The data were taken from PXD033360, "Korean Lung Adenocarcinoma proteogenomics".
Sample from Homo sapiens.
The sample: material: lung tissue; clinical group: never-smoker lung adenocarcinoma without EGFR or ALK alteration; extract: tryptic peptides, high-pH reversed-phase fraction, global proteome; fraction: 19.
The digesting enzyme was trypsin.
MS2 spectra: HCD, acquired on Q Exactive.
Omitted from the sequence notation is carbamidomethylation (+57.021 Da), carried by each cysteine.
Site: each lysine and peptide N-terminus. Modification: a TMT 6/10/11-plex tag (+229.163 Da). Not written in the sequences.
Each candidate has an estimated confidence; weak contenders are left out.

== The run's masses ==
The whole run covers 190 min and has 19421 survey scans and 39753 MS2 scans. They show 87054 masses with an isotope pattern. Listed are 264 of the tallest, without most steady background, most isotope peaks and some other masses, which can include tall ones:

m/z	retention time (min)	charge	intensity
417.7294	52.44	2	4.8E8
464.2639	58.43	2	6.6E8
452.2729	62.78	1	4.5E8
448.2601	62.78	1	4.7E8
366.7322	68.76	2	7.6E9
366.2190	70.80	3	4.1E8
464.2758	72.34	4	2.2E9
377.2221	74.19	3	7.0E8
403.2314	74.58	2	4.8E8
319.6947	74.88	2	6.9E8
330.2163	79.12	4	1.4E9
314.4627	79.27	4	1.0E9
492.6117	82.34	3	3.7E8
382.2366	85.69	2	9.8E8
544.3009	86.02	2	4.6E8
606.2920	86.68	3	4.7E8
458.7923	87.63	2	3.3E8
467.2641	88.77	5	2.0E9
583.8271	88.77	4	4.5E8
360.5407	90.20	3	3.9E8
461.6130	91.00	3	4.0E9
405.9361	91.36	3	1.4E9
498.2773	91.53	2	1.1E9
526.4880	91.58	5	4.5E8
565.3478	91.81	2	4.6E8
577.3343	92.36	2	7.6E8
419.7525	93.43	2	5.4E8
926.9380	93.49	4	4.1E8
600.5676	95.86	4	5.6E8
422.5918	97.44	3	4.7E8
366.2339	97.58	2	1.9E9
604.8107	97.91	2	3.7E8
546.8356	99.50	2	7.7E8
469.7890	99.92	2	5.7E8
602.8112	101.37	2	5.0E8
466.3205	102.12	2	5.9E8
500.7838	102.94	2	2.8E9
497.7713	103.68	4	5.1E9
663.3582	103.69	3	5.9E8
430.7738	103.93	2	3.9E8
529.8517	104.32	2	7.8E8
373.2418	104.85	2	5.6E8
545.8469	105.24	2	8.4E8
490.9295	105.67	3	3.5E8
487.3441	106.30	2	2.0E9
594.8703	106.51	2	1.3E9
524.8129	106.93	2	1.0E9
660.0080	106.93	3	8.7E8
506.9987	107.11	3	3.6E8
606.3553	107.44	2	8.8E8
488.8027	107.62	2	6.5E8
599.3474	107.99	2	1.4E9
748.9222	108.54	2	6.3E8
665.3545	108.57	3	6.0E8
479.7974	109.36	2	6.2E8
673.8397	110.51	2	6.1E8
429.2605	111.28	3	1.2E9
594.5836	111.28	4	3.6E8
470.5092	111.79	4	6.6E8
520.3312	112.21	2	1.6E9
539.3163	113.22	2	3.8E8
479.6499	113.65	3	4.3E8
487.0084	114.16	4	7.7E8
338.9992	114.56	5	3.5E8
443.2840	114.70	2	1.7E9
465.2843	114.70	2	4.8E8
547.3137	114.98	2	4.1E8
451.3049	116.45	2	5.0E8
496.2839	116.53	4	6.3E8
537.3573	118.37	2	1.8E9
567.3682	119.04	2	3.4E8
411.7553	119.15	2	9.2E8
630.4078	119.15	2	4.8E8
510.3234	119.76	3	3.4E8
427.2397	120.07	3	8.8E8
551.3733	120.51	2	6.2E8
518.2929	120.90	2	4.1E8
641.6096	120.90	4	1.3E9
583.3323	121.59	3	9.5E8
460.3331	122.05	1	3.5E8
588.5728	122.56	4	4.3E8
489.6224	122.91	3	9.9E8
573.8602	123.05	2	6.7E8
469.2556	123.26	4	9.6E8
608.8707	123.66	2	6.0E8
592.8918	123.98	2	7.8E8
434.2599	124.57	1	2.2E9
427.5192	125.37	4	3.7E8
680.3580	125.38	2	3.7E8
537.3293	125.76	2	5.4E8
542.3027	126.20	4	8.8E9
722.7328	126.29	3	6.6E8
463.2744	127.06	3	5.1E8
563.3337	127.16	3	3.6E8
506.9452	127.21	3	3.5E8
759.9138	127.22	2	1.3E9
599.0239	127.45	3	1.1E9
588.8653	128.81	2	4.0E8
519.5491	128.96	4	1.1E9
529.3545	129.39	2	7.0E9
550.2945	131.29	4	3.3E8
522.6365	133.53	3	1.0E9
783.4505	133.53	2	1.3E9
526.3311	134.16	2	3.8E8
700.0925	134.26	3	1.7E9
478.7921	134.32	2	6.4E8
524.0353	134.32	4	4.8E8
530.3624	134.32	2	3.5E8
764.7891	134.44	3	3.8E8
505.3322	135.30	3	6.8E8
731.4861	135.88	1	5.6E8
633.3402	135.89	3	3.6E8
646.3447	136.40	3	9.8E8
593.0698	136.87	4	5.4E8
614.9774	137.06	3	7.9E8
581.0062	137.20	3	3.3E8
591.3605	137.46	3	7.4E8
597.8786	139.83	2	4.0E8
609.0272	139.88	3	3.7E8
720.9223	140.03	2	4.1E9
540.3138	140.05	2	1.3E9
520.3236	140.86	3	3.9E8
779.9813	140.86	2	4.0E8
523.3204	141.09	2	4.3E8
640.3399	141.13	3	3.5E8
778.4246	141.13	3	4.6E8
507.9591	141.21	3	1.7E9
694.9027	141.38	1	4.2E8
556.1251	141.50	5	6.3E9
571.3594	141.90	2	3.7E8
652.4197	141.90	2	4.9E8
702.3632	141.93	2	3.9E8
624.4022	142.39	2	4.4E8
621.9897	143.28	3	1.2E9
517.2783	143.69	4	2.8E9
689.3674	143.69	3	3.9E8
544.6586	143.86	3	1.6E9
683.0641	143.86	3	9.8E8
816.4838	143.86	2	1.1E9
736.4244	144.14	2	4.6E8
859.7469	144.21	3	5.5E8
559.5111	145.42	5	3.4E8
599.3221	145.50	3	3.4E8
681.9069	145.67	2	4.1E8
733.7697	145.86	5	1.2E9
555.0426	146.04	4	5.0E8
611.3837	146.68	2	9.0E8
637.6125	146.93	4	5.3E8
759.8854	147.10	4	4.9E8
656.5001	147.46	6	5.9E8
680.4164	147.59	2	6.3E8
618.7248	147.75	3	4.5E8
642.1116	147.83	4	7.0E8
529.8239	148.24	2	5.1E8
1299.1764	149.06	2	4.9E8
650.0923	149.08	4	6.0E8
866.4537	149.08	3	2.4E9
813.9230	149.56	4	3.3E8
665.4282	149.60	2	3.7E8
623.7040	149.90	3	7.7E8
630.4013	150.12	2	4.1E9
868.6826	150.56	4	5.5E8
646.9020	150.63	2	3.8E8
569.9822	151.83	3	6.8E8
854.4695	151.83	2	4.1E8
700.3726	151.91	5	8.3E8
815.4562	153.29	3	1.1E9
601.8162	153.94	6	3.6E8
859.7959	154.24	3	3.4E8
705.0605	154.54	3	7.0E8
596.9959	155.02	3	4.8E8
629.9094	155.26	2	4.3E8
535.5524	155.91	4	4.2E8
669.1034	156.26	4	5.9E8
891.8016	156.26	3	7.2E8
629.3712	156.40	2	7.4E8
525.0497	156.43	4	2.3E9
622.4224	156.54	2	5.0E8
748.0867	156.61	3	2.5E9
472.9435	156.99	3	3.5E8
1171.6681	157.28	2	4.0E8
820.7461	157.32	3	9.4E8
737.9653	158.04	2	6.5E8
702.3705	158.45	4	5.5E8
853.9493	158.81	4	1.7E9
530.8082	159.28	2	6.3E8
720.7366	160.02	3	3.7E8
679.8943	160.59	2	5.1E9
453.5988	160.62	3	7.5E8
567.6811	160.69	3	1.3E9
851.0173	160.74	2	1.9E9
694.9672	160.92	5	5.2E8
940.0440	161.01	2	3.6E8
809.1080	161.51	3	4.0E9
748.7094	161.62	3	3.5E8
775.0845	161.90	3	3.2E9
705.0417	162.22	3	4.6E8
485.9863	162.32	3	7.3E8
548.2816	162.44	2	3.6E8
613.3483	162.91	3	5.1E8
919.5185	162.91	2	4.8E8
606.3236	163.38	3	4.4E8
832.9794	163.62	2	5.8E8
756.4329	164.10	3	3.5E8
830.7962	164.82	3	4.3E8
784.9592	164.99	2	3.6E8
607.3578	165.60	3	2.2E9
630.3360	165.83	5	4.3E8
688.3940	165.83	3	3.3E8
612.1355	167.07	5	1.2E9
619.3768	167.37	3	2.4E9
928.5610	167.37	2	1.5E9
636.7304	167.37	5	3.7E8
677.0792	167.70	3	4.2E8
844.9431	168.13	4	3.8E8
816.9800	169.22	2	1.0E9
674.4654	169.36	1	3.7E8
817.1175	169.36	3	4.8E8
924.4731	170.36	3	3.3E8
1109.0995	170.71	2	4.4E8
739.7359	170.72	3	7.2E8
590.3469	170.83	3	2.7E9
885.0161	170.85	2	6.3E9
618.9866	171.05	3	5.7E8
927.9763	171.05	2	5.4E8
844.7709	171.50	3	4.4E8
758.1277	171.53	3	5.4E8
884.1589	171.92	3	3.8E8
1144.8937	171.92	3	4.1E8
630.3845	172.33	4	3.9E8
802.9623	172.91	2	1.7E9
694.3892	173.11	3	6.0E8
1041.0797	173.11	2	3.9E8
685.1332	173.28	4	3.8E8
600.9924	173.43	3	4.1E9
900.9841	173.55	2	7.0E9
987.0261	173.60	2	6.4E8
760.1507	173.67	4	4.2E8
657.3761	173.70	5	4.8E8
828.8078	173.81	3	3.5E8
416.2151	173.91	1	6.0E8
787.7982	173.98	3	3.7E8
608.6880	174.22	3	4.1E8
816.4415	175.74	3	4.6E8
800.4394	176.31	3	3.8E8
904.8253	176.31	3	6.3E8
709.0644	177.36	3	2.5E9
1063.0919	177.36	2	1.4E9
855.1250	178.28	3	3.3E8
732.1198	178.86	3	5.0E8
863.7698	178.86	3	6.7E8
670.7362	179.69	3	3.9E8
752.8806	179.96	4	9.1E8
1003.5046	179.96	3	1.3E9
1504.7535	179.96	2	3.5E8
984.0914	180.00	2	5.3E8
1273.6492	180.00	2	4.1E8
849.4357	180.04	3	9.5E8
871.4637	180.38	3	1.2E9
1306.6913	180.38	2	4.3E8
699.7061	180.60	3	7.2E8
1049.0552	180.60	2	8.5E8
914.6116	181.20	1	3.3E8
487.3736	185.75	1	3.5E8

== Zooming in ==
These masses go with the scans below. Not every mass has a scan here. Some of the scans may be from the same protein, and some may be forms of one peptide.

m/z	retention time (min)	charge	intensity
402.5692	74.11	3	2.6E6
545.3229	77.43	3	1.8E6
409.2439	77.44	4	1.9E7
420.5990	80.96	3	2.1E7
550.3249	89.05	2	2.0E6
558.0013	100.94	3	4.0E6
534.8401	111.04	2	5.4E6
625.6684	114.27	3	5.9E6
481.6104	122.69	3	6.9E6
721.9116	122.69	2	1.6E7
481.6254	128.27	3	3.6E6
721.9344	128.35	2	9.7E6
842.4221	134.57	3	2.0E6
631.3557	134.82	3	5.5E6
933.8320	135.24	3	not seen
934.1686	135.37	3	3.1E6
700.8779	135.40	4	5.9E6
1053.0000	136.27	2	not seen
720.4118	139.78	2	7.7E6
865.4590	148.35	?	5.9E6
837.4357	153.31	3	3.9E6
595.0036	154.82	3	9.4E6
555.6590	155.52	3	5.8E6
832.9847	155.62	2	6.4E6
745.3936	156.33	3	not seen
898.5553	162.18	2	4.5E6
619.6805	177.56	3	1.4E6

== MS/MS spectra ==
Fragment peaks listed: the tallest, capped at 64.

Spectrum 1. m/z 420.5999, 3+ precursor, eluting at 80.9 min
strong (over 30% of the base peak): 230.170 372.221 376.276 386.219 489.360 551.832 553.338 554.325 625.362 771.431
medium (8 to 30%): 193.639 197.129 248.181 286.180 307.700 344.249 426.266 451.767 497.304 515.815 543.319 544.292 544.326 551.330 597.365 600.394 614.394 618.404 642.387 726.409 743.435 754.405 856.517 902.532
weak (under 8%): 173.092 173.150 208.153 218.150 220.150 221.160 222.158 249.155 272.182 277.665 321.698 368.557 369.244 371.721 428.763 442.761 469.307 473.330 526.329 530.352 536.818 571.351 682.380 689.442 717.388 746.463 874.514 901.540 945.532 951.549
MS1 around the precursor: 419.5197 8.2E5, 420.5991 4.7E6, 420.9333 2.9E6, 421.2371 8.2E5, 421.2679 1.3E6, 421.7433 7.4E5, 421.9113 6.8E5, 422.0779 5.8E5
Interpretation: RGAGAELK (high, 99%)
Matched peaks: 376.276 [y1], 489.360 [y2], 618.404 [y3], 689.442 [y4], 746.463 [y5], 874.514 [y7], 193.639 [b1(2+)], 571.351 [b4], 286.180 [b4(2+)], 642.387 [b5], 321.698 [b5(2+)], 771.431 [b6], 386.219 [b6(2+)], 442.761 [b7(2+)], 600.394 [y3-18], 856.517 [y7-18], 428.763 [y7-18(2+)], 426.266 [b2-17], 497.304 [b3-17], 249.155 [b3-17(2+)], 553.338 [b4-18], 554.325 [b4-17], 277.665 [b4-17(2+)], 625.362 [b5-17], 754.405 [b6-17], 614.394 [a5], 743.435 [a6], 230.170 [cleaved tag]

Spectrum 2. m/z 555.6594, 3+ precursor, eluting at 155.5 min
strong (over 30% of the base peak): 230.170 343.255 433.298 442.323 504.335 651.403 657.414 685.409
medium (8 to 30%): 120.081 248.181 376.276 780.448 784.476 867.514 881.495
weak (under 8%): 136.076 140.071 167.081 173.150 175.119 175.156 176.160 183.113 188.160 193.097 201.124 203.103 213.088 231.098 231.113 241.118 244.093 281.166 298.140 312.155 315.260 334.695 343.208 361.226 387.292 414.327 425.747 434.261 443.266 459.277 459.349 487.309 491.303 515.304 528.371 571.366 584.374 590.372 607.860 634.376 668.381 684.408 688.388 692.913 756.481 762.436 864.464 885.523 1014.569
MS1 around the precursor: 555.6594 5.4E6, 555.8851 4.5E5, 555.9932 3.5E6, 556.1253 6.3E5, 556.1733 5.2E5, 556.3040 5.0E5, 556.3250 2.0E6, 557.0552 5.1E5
Interpretation: IAELQTEFQK (high, 99%)
Matched peaks: 376.276 [y1], 504.335 [y2], 651.403 [y3], 780.448 [y4], 881.495 [y5], 343.255 [b1], 784.476 [b5], 885.523 [b6], 1014.569 [b7], 487.309 [y2-17], 634.376 [y3-17], 762.436 [y4-18], 864.464 [y5-17], 867.514 [b6-18], 315.260 [a1], 756.481 [a5], 120.081 [immonium F], 230.170 [cleaved tag]

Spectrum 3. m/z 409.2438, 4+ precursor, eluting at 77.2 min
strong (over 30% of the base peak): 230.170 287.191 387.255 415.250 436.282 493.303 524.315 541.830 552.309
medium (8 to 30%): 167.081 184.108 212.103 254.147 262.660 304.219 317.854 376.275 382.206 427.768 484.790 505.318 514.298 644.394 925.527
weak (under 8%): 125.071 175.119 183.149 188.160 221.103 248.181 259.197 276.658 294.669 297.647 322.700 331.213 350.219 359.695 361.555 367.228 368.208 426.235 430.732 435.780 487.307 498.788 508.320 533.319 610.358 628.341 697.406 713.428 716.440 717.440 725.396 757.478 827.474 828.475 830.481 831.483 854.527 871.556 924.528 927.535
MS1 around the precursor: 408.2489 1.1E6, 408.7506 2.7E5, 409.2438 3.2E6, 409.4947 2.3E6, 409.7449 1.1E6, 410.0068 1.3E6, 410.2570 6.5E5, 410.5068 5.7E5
Interpretation: GQHPNPLREK (high, 99%)
Matched peaks: 376.275 [y1], 505.318 [y2], 331.213 [y3(2+)], 871.556 [y5], 436.282 [y5(2+)], 493.303 [y6(2+)], 541.830 [y7(2+)], 361.555 [y7(3+)], 610.358 [y8(2+)], 287.191 [b1], 415.250 [b2], 552.309 [b3], 276.658 [b3(2+)], 382.206 [b5(2+)], 430.732 [b6(2+)], 487.307 [y2-18], 644.394 [y3-17], 322.700 [y3-17(2+)], 757.478 [y4-17], 854.527 [y5-17], 427.768 [y5-17(2+)], 484.790 [y6-17(2+)], 533.319 [y7-17(2+)], 259.197 [a1], 387.255 [a2], 524.315 [a3], 184.108 [internal PN-28], 212.103 [internal PN], 230.170 [cleaved tag]

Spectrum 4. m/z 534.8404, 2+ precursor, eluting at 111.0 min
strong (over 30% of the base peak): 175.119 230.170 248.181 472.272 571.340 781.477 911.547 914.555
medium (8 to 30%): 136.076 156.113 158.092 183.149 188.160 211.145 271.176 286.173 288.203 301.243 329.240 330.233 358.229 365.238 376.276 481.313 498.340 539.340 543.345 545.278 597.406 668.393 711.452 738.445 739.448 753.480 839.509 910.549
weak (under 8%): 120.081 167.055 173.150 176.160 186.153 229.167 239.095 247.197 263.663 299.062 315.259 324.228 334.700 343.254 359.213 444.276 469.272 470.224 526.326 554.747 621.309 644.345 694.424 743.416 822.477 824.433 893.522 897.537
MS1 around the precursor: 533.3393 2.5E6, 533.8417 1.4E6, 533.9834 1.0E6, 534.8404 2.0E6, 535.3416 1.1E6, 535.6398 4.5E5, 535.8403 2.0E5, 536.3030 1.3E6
Interpretation: QNVPIIR (high, 99%)
Matched peaks: 175.119 [y1], 288.203 [y2], 498.340 [y4], 597.406 [y5], 711.452 [y6], 358.229 [b1], 472.272 [b2], 571.340 [b3], 668.393 [b4], 781.477 [b5], 158.092 [y1-17], 271.176 [y2-17], 481.313 [y4-17], 694.424 [y6-17], 330.233 [a1], 444.276 [a2], 543.345 [a3], 753.480 [a5], 526.326 [p-17(2+)], 183.149 [internal PI-28], 211.145 [internal PI], 324.228 [internal PII], 230.170 [cleaved tag]

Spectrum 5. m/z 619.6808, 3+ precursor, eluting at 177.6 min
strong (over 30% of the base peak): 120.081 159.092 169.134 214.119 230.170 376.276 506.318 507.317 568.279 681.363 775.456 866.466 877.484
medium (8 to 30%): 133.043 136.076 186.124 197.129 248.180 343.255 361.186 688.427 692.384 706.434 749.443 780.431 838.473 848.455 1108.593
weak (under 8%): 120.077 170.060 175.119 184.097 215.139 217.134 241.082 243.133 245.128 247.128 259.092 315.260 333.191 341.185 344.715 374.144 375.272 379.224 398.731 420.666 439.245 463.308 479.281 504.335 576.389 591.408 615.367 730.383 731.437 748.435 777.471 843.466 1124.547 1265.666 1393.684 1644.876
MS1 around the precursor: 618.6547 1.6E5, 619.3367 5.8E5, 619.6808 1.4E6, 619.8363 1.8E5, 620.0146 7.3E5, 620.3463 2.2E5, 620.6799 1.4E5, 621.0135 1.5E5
Interpretation: IYLSCLEELMK (fairly high, 95%)
Matched peaks: 376.276 [y1], 507.317 [y2], 749.443 [y4], 343.255 [b1], 506.318 [b2], 706.434 [b4], 866.466 [b5], 1108.593 [b7], 731.437 [y4-18], 688.427 [b4-18], 848.455 [b5-18], 315.260 [a1], 591.408 [a3], 838.473 [a5], 133.043 [immonium C(cam)], 136.076 [immonium Y], 230.170 [cleaved tag]

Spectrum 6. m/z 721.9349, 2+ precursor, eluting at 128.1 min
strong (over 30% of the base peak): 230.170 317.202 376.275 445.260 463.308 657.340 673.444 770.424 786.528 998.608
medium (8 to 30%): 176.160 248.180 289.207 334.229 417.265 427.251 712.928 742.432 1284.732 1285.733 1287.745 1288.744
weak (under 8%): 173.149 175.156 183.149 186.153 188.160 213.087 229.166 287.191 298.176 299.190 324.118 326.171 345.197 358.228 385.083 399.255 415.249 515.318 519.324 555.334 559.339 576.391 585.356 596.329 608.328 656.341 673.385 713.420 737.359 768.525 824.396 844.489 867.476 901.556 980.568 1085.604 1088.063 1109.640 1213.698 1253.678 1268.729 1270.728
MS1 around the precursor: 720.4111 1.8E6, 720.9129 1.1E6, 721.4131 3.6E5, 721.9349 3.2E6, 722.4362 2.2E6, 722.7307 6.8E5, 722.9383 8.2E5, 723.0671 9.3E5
Interpretation: SQPDLPISK (high, 99%)
Matched peaks: 376.275 [y1], 463.308 [y2], 576.391 [y3], 673.444 [y4], 786.528 [y5], 901.556 [y6], 998.608 [y7], 317.202 [b1], 445.260 [b2], 657.340 [b4], 770.424 [b5], 867.476 [b6], 980.568 [b7], 768.525 [y5-18], 1109.640 [y8-17], 427.251 [b2-18], 289.207 [a1], 417.265 [a2], 742.432 [a5], 712.928 [p-18(2+)], 713.420 [p-17(2+)], 213.087 [internal PD], 298.176 [internal PIS], 326.171 [internal PDL], 230.170 [cleaved tag]

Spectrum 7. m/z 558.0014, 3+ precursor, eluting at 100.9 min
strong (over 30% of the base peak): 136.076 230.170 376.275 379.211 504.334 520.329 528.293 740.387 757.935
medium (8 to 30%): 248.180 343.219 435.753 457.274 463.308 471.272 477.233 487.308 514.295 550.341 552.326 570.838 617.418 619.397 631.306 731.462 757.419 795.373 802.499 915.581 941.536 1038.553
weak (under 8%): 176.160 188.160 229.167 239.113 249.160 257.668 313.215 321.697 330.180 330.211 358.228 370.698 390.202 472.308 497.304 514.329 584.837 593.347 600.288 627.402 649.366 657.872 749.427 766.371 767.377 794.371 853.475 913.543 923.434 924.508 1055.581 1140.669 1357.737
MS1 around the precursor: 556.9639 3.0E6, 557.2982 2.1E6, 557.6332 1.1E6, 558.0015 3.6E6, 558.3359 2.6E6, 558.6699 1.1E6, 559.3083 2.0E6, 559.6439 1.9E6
Interpretation: QRQDLANLQK (high, 99%)
Matched peaks: 376.275 [y1], 504.334 [y2], 617.418 [y3], 731.462 [y4], 802.499 [y5], 915.581 [y6], 358.228 [b1], 514.329 [b2], 257.668 [b2(2+)], 321.697 [b3(2+)], 757.419 [b4], 379.211 [b4(2+)], 435.753 [b5(2+)], 941.536 [b6], 471.272 [b6(2+)], 1055.581 [b7], 528.293 [b7(2+)], 584.837 [b8(2+)], 487.308 [y2-17], 570.838 [y8-18(2+)], 497.304 [b2-17], 740.387 [b4-17], 370.698 [b4-17(2+)], 853.475 [b5-17], 924.508 [b6-17], 1038.553 [b7-17], 913.543 [a6], 552.326 [p-17(3+)], 230.170 [cleaved tag]

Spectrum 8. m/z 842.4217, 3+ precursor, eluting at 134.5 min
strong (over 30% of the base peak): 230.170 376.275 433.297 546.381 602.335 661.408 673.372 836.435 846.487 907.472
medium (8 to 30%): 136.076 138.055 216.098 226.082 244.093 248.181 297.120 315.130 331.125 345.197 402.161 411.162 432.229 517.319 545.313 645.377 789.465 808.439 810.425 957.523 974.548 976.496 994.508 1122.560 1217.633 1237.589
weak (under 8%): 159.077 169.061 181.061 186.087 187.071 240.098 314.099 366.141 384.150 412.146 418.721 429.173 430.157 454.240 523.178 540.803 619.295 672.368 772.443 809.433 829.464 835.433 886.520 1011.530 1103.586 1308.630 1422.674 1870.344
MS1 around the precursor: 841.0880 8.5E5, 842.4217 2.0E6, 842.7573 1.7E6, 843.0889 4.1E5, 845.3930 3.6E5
Interpretation: DSLGAYASQDANEQGQDLGK (high, 99%)
Matched peaks: 376.275 [y1], 433.297 [y2], 546.381 [y3], 661.408 [y4], 789.465 [y5], 846.487 [y6], 974.548 [y7], 1103.586 [y8], 1217.633 [y9], 345.197 [b1], 432.229 [b2], 545.313 [b3], 602.335 [b4], 673.372 [b5], 836.435 [b6], 907.472 [b7], 994.508 [b8], 1122.560 [b9], 1237.589 [b10], 1308.630 [b11], 1422.674 [b12], 772.443 [y5-17], 829.464 [y6-17], 957.523 [y7-17], 976.496 [b8-18], 517.319 [a3], 645.377 [a5], 808.439 [a6], 159.077 [internal AS], 186.087 [internal AN], 187.071 [internal DA], 216.098 [internal SQ], 244.093 [internal QD], 315.130 [internal QDA], 331.125 [internal SQD], 402.161 [internal ASQD], 429.173 [internal QDAN], 430.157 [internal DANE], 136.076 [immonium Y], 230.170 [cleaved tag]

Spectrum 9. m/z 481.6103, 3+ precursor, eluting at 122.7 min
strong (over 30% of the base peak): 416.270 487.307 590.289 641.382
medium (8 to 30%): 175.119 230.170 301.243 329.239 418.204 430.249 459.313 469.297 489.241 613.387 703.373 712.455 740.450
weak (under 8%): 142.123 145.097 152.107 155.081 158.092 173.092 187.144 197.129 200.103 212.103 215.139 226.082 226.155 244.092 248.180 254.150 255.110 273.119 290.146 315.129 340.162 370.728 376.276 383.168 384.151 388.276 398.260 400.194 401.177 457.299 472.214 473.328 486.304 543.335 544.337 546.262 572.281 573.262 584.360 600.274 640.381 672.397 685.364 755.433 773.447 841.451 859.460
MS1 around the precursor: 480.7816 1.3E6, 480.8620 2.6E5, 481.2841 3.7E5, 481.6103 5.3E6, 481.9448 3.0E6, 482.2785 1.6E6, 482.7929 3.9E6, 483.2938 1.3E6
Interpretation: VSAPGVLTAQDR (high, 99%)
Matched peaks: 175.119 [y1], 290.146 [y2], 418.204 [y3], 489.241 [y4], 590.289 [y5], 703.373 [y6], 859.460 [y8], 329.239 [b1], 416.270 [b2], 487.307 [b3], 584.360 [b4], 641.382 [b5], 740.450 [b6], 158.092 [y1-17], 273.119 [y2-17], 400.194 [y3-18], 401.177 [y3-17], 472.214 [y4-17], 572.281 [y5-18], 573.262 [y5-17], 685.364 [y6-18], 841.451 [y8-18], 398.260 [b2-18], 469.297 [b3-18], 301.243 [a1], 388.276 [a2], 459.313 [a3], 613.387 [a5], 712.455 [a6], 145.097 [internal TA-28], 155.081 [internal PG], 173.092 [internal TA], 187.144 [internal LT-28], 197.129 [internal LT-18], 200.103 [internal AQ], 215.139 [internal LT], 244.092 [internal QD], 254.150 [internal PGV], 315.129 [internal AQD], 230.170 [cleaved tag]

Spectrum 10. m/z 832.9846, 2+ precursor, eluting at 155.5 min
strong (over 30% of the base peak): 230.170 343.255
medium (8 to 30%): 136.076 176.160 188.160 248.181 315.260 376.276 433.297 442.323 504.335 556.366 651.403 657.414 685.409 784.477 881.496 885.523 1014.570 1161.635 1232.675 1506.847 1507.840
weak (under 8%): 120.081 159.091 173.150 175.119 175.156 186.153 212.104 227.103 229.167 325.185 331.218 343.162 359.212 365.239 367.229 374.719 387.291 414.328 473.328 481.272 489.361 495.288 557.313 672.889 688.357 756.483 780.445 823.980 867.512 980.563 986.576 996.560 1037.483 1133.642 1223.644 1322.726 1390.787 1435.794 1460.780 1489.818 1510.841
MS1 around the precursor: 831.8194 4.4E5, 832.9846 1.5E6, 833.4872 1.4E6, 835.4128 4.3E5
Same neutral mass as scan 2, at another charge and at about the same time. The peaks in common include scan 2's b5, b6, b7, y1, y2, y3, y4 and y5.
Interpretation: IAELQTEFQK (high, 99%)
Matched peaks: 376.276 [y1], 504.335 [y2], 651.403 [y3], 780.445 [y4], 881.496 [y5], 1322.726 [y9], 343.255 [b1], 784.477 [b5], 885.523 [b6], 1014.570 [b7], 1161.635 [b8], 867.512 [b6-18], 996.560 [b7-18], 315.260 [a1], 756.483 [a5], 986.576 [a7], 1133.642 [a8], 823.980 [p-18(2+)], 120.081 [immonium F], 230.170 [cleaved tag]

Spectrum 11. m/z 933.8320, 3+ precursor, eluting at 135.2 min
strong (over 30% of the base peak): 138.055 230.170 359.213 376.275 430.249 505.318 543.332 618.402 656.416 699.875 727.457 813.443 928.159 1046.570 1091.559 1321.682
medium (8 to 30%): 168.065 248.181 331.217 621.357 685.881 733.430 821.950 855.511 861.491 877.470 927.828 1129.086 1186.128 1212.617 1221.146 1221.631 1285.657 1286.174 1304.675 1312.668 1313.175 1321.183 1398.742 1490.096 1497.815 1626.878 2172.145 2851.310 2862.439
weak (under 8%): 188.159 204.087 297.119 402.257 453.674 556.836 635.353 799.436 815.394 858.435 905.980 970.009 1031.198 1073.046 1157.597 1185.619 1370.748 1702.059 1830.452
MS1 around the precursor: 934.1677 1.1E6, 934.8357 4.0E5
Interpretation: EALLAQREEEVQQGQQDLEK (high, 99%)
Matched peaks: 376.275 [y1], 505.318 [y2], 618.402 [y3], 733.430 [y4], 861.491 [y5], 1046.570 [y7], 1129.086 [y17(2+)], 1185.619 [y18(2+)], 1221.146 [y19(2+)], 359.213 [b1], 430.249 [b2], 543.332 [b3], 656.416 [b4], 727.457 [b5], 855.511 [b6], 635.353 [b9(2+)], 1398.742 [b10], 699.875 [b10(2+)], 1497.815 [b11], 813.443 [b12(2+)], 877.470 [b13(2+)], 905.980 [b14(2+)], 970.009 [b15(2+)], 1091.559 [b17(2+)], 1212.617 [b19(2+)], 1157.597 [y8-17], 1285.657 [y9-17], 331.217 [a1], 402.257 [a2], 1370.748 [a10], 927.828 [p-18(3+)], 928.159 [p-17(3+)], 230.170 [cleaved tag]

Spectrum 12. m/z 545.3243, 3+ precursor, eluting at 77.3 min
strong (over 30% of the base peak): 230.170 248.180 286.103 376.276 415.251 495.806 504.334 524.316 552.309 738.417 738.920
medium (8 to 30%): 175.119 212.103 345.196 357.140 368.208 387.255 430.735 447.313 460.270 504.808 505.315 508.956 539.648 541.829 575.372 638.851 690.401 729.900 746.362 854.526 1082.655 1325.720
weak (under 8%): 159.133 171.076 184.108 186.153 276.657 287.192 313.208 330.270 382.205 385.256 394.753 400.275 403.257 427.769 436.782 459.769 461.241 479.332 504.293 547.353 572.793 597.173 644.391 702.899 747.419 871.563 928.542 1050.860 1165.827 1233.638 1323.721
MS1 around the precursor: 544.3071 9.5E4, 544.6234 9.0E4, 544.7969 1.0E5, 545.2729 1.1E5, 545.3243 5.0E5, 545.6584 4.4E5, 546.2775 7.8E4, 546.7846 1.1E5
Same neutral mass as scan 3, in a different charge state and at about the same time. Shared peaks include that scan's b3, b3(2+), b5(2+), b6(2+), y1, y2, y5 and y7(2+).
Interpretation: GQHPNPLREK (high, 99%)
Matched peaks: 376.276 [y1], 505.315 [y2], 871.563 [y5], 1082.655 [y7], 541.829 [y7(2+)], 287.192 [b1], 415.251 [b2], 552.309 [b3], 276.657 [b3(2+)], 382.205 [b5(2+)], 430.735 [b6(2+)], 644.391 [y3-17], 854.526 [y5-17], 427.769 [y5-17(2+)], 387.255 [a2], 524.316 [a3], 539.648 [p-17(3+)], 230.170 [cleaved tag]

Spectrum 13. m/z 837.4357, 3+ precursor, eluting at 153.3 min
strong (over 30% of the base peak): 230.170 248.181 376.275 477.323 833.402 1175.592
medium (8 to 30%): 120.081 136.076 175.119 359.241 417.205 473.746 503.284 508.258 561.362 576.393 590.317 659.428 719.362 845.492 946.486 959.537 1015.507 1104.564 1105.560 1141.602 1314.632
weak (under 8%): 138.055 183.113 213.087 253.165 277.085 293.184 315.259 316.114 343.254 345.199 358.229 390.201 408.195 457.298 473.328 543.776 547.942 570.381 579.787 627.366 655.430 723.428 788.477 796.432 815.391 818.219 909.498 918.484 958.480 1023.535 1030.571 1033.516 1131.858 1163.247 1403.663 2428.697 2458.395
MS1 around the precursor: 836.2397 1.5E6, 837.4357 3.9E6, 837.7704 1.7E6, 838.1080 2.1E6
Interpretation: CLSENISAAIQANGEM[Oxidation]VTK (high, 99%)
Matched peaks: 376.275 [y1], 477.323 [y2], 576.393 [y3], 723.428 [y4], 909.498 [y6], 1023.535 [y7], 390.201 [b1], 503.284 [b2], 590.317 [b3], 719.362 [b4], 833.402 [b5], 946.486 [b6], 1033.516 [b7], 1104.564 [b8], 1175.592 [b9], 659.428 [y4-64], 788.477 [y5-64], 845.492 [y6-64], 959.537 [y7-64], 1030.571 [y8-64], 815.391 [b5-18], 1015.507 [b7-18], 277.085 [internal EM[Oxidation]], 230.170 [cleaved tag], 1105.560 [b8 13C]

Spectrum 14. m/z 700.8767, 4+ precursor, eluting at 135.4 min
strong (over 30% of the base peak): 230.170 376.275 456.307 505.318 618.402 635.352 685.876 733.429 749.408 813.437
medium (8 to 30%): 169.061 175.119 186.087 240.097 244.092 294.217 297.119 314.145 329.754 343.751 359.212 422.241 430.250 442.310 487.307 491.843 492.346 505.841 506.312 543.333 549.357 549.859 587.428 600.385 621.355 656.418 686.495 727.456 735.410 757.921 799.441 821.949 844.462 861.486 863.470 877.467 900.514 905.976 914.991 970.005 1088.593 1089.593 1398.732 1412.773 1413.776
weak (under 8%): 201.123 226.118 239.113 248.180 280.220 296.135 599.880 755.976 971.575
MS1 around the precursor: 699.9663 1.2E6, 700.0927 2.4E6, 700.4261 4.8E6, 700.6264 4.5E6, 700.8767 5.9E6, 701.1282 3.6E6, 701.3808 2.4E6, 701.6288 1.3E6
Interpretation: EALLAQREEEVQQGQQDLEK picked at isotope +1 (high, 99%)
Matched peaks: 376.275 [y1], 505.318 [y2], 618.402 [y3], 733.429 [y4], 861.486 [y5], 359.212 [b1], 430.250 [b2], 543.333 [b3], 656.418 [b4], 727.456 [b5], 506.312 [b7(2+)], 635.352 [b9(2+)], 1398.732 [b10], 749.408 [b11(2+)], 813.437 [b12(2+)], 877.467 [b13(2+)], 905.976 [b14(2+)], 970.005 [b15(2+)], 487.307 [y2-18], 844.462 [y5-17], 422.241 [y5-18(2+)], 186.087 [internal QG], 244.092 [internal QD], 314.145 [internal QQG], 230.170 [cleaved tag]

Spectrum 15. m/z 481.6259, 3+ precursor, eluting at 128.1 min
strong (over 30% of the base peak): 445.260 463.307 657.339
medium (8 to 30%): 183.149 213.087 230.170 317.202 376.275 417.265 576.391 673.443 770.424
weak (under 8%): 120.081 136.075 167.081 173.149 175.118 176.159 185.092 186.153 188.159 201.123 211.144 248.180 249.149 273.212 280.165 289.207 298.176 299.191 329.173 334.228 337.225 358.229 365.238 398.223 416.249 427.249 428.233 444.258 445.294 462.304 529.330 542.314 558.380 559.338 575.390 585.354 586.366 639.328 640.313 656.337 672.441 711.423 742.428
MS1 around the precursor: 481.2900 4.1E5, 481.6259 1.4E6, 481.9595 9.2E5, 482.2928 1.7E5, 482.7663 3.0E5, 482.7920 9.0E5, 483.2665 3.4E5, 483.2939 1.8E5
Same neutral mass as scan 6, in a different charge state and at about the same time. The peaks in common include that scan's b1, b2, b4, b5, y1, y2, y3 and y4.
Interpretation: SQPDLPISK (high, 99%)
Matched peaks: 376.275 [y1], 463.307 [y2], 576.391 [y3], 673.443 [y4], 337.225 [y4(2+)], 317.202 [b1], 445.260 [b2], 542.314 [b3], 657.339 [b4], 770.424 [b5], 445.294 [y2-18], 558.380 [y3-18], 427.249 [b2-18], 428.233 [b2-17], 639.328 [b4-18], 640.313 [b4-17], 289.207 [a1], 417.265 [a2], 742.428 [a5], 183.149 [internal LP-28], 185.092 [internal PD-28], 201.123 [internal IS], 211.144 [internal LP], 213.087 [internal PD], 280.165 [internal PIS-18], 298.176 [internal PIS], 230.170 [cleaved tag]

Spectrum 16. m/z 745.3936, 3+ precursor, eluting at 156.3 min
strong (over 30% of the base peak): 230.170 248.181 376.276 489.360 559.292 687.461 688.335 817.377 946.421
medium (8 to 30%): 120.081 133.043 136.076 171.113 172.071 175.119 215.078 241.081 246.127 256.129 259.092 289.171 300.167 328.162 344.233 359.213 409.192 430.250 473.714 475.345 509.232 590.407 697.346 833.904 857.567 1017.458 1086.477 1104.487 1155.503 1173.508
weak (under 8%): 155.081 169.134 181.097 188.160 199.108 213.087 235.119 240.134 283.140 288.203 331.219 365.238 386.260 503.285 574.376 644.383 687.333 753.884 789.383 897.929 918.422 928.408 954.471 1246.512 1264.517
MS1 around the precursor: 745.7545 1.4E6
Interpretation: EAEEEEASCLLGPTLK (high, 99%)
Matched peaks: 376.276 [y1], 489.360 [y2], 590.407 [y3], 687.461 [y4], 344.233 [y4(2+)], 857.567 [y6], 359.213 [b1], 430.250 [b2], 559.292 [b3], 688.335 [b4], 817.377 [b5], 946.421 [b6], 1017.458 [b7], 1104.487 [b8], 1264.517 [b9], 928.408 [b6-18], 1086.477 [b8-18], 1246.512 [b9-18], 331.219 [a1], 789.383 [a5], 918.422 [a6], 155.081 [internal GP], 171.113 [internal LG], 181.097 [internal PT-18], 199.108 [internal PT], 241.081 [internal EE-18], 256.129 [internal GPT], 259.092 [internal EE], 133.043 [immonium C(cam)], 230.170 [cleaved tag]

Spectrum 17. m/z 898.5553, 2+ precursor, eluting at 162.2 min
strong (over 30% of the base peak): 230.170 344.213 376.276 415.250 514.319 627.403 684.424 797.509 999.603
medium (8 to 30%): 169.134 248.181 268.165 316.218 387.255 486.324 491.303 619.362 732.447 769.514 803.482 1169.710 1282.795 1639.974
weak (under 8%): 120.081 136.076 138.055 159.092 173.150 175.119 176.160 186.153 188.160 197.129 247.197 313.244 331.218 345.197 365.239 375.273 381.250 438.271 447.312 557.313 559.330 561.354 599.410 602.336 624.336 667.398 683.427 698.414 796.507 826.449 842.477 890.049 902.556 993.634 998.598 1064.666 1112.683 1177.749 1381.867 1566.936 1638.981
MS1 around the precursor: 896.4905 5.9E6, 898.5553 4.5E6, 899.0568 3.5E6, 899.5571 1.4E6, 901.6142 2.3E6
Interpretation: NAVLGLPVALQDK (high, 99%)
Matched peaks: 376.276 [y1], 491.303 [y2], 619.362 [y3], 732.447 [y4], 803.482 [y5], 902.556 [y6], 999.603 [y7], 1112.683 [y8], 1169.710 [y9], 1282.795 [y10], 1381.867 [y11], 344.213 [b1], 415.250 [b2], 514.319 [b3], 627.403 [b4], 684.424 [b5], 797.509 [b6], 993.634 [b8], 1064.666 [b9], 1177.749 [b10], 602.336 [y3-17], 667.398 [b5-17], 316.218 [a1], 387.255 [a2], 486.324 [a3], 599.410 [a4], 769.514 [a6], 890.049 [p-17(2+)], 169.134 [internal PV-28], 197.129 [internal PV], 268.165 [internal GLP], 381.250 [internal LGLP], 624.336 [internal PVALQD], 230.170 [cleaved tag]

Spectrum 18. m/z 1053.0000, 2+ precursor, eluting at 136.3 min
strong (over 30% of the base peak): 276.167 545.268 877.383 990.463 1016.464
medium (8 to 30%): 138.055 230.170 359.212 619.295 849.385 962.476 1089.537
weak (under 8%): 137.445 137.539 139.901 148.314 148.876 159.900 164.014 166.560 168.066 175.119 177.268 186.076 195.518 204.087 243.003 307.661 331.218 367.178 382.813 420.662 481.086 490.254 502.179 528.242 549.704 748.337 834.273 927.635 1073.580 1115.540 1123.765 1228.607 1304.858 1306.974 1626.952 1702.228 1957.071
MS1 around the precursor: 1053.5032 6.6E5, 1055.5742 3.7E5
Interpretation: EMEEELVPTGSEPGDTR (high, 99%)
Matched peaks: 175.119 [y1], 276.167 [y2], 545.268 [y5], 1016.464 [y10], 1115.540 [y11], 1228.607 [y12], 359.212 [b1], 490.254 [b2], 619.295 [b3], 748.337 [b4], 877.383 [b5], 990.463 [b6], 1089.537 [b7], 528.242 [y5-17], 331.218 [a1], 849.385 [a5], 962.476 [a6], 230.170 [cleaved tag]

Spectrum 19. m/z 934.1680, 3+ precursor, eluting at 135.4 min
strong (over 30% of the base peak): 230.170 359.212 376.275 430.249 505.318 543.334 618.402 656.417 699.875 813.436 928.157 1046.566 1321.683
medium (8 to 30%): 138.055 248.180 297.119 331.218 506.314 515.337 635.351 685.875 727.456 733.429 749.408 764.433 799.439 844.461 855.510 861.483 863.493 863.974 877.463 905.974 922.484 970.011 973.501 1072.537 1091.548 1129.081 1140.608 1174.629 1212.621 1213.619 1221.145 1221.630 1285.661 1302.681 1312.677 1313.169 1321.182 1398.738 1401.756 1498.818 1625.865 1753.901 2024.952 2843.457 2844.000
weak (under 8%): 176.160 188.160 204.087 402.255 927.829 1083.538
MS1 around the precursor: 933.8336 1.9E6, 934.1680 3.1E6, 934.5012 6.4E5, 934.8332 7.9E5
Interpretation: EALLAQREEEVQQGQQDLEK picked at isotope +1 (high, 99%)
Matched peaks: 376.275 [y1], 505.318 [y2], 618.402 [y3], 733.429 [y4], 861.483 [y5], 1046.566 [y7], 1174.629 [y8], 1302.681 [y9], 1401.756 [y10], 1072.537 [y16(2+)], 1129.081 [y17(2+)], 1221.145 [y19(2+)], 359.212 [b1], 430.249 [b2], 543.334 [b3], 656.417 [b4], 727.456 [b5], 855.510 [b6], 506.314 [b7(2+)], 635.351 [b9(2+)], 1398.738 [b10], 699.875 [b10(2+)], 749.408 [b11(2+)], 1625.865 [b12], 813.436 [b12(2+)], 877.463 [b13(2+)], 905.974 [b14(2+)], 970.011 [b15(2+)], 1091.548 [b17(2+)], 1212.621 [b19(2+)], 844.461 [y5-17], 1285.661 [y9-17], 331.218 [a1], 402.255 [a2], 515.337 [a3], 927.829 [p-18(3+)], 928.157 [p-17(3+)], 230.170 [cleaved tag]

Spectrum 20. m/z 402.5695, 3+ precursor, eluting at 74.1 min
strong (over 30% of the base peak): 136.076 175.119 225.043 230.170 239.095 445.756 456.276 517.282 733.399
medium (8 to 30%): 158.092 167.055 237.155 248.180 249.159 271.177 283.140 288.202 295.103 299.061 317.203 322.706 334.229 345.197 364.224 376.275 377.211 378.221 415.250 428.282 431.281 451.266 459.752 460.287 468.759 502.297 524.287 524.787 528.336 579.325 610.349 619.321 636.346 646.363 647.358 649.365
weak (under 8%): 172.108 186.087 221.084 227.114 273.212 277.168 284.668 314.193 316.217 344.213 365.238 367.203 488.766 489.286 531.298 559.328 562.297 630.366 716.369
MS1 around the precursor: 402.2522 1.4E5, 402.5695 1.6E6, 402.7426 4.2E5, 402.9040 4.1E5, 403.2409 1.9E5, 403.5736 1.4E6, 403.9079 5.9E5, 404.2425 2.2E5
Interpretation: SRPGQYIR (high, 99%)
Matched peaks: 175.119 [y1], 288.202 [y2], 451.266 [y3], 579.325 [y4], 636.346 [y5], 733.399 [y6], 367.203 [y6(2+)], 317.203 [b1], 237.155 [b2(2+)], 314.193 [b4(2+)], 378.221 [b5(2+)], 459.752 [b6(2+)], 158.092 [y1-17], 271.177 [y2-17], 562.297 [y4-17], 619.321 [y5-17], 716.369 [y6-17], 456.276 [b2-17], 277.168 [b3-17(2+)], 610.349 [b4-17], 186.087 [internal GQ], 283.140 [internal PGQ], 136.076 [immonium Y], 230.170 [cleaved tag]

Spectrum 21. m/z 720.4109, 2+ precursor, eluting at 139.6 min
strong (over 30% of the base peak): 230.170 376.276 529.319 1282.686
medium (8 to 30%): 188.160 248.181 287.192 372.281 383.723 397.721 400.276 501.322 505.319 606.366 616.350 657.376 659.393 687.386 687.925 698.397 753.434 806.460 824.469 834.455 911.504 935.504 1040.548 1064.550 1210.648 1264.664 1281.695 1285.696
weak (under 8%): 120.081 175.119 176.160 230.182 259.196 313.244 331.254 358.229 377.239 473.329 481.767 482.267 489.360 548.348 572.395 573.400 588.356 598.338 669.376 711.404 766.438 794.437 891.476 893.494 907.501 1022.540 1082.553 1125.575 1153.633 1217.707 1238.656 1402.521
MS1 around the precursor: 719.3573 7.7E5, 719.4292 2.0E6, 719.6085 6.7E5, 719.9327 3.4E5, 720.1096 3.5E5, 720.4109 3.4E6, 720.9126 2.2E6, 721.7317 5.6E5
Interpretation: GLESAFTEK (high, 99%)
Matched peaks: 376.276 [y1], 505.319 [y2], 606.366 [y3], 753.434 [y4], 824.469 [y5], 911.504 [y6], 1040.548 [y7], 1153.633 [y8], 287.192 [b1], 400.276 [b2], 529.319 [b3], 616.350 [b4], 687.386 [b5], 834.455 [b6], 935.504 [b7], 1064.550 [b8], 588.356 [y3-18], 806.460 [y5-18], 893.494 [y6-18], 1022.540 [y7-18], 598.338 [b4-18], 669.376 [b5-18], 259.196 [a1], 372.281 [a2], 501.322 [a3], 659.393 [a5], 711.404 [p-18(2+)], 120.081 [immonium F], 230.170 [cleaved tag]

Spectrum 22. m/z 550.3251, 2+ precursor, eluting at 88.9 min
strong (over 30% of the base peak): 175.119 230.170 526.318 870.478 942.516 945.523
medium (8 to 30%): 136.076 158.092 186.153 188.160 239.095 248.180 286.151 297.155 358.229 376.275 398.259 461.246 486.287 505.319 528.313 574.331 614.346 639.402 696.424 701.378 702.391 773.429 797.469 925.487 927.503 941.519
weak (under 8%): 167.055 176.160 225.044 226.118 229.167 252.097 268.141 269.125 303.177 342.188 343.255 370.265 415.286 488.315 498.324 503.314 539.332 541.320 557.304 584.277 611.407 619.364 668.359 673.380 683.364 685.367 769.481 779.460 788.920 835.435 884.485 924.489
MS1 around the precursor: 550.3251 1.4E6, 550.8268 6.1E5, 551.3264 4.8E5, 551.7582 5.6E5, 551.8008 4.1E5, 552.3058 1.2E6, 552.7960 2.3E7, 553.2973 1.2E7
Interpretation: PAQLGTQR (high, 99%)
Matched peaks: 175.119 [y1], 303.177 [y2], 461.246 [y4], 574.331 [y5], 702.391 [y6], 773.429 [y7], 398.259 [b2], 526.318 [b3], 639.402 [b4], 696.424 [b5], 797.469 [b6], 158.092 [y1-17], 286.151 [y2-17], 557.304 [y5-17], 685.367 [y6-17], 779.460 [b6-18], 370.265 [a2], 498.324 [a3], 611.407 [a4], 769.481 [a6], 541.320 [p-18(2+)], 230.170 [cleaved tag]

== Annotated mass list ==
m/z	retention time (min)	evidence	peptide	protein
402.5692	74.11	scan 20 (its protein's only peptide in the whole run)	SRPGQYIR	NHERF2 (rests on one peptide)
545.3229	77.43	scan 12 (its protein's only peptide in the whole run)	GQHPNPLREK	PAFAH1B3 (rests on one peptide)
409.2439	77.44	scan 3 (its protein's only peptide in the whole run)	GQHPNPLREK	PAFAH1B3 (rests on one peptide)
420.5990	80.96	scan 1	RGAGAELK	TNKS1BP1
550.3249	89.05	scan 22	PAQLGTQR	TNKS1BP1
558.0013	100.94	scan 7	QRQDLANLQK	AKAP13
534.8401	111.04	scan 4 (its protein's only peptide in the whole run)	QNVPIIR	VPS53 (rests on one peptide)
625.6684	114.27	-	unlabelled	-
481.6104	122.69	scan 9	VSAPGVLTAQDR	TNKS1BP1
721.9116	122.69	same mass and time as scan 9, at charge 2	VSAPGVLTAQDR	TNKS1BP1
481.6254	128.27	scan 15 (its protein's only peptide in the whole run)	SQPDLPISK	LSP1 (rests on one peptide)
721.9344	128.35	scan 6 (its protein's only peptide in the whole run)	SQPDLPISK	LSP1 (rests on one peptide)
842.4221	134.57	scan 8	DSLGAYASQDANEQGQDLGK	TNKS1BP1
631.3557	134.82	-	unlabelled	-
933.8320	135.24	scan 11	EALLAQREEEVQQGQQDLEK	AKAP13
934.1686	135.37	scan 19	EALLAQREEEVQQGQQDLEK picked at isotope +1	AKAP13
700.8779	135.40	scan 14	EALLAQREEEVQQGQQDLEK picked at isotope +1	AKAP13
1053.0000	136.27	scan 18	EMEEELVPTGSEPGDTR	TNKS1BP1
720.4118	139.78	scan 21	GLESAFTEK	AKAP13
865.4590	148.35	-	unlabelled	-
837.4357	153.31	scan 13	CLSENISAAIQANGEM[Oxidation]VTK	XPO1
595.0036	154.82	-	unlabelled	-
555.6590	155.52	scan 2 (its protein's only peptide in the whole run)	IAELQTEFQK	GTF2IRD2 (rests on one peptide)
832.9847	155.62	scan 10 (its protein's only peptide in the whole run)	IAELQTEFQK	GTF2IRD2 (rests on one peptide)
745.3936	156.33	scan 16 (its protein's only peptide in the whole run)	EAEEEEASCLLGPTLK	TPRN (rests on one peptide)
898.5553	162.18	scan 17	NAVLGLPVALQDK	AKAP13
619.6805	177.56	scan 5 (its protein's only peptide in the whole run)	IYLSCLEELMK	TRIP13 (rests on one peptide)

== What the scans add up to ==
- Scans 1, 8, 9, 18 and 22: 5 peptides of 182 kDa tankyrase-1-binding protein (TNKS1BP1, Q9C0C2). These scans cover residues 19-35, 701-708, 812-823, 828-835 and 892-911 of its 1729 residues.
- Scans 7, 11, 14, 17, 19 and 21: 4 peptides of A-kinase anchor protein 13 (AKAP13, Q12802). These scans cover residues 1127-1139, 1291-1299, 2580-2589 and 2616-2635 of its 2813 residues.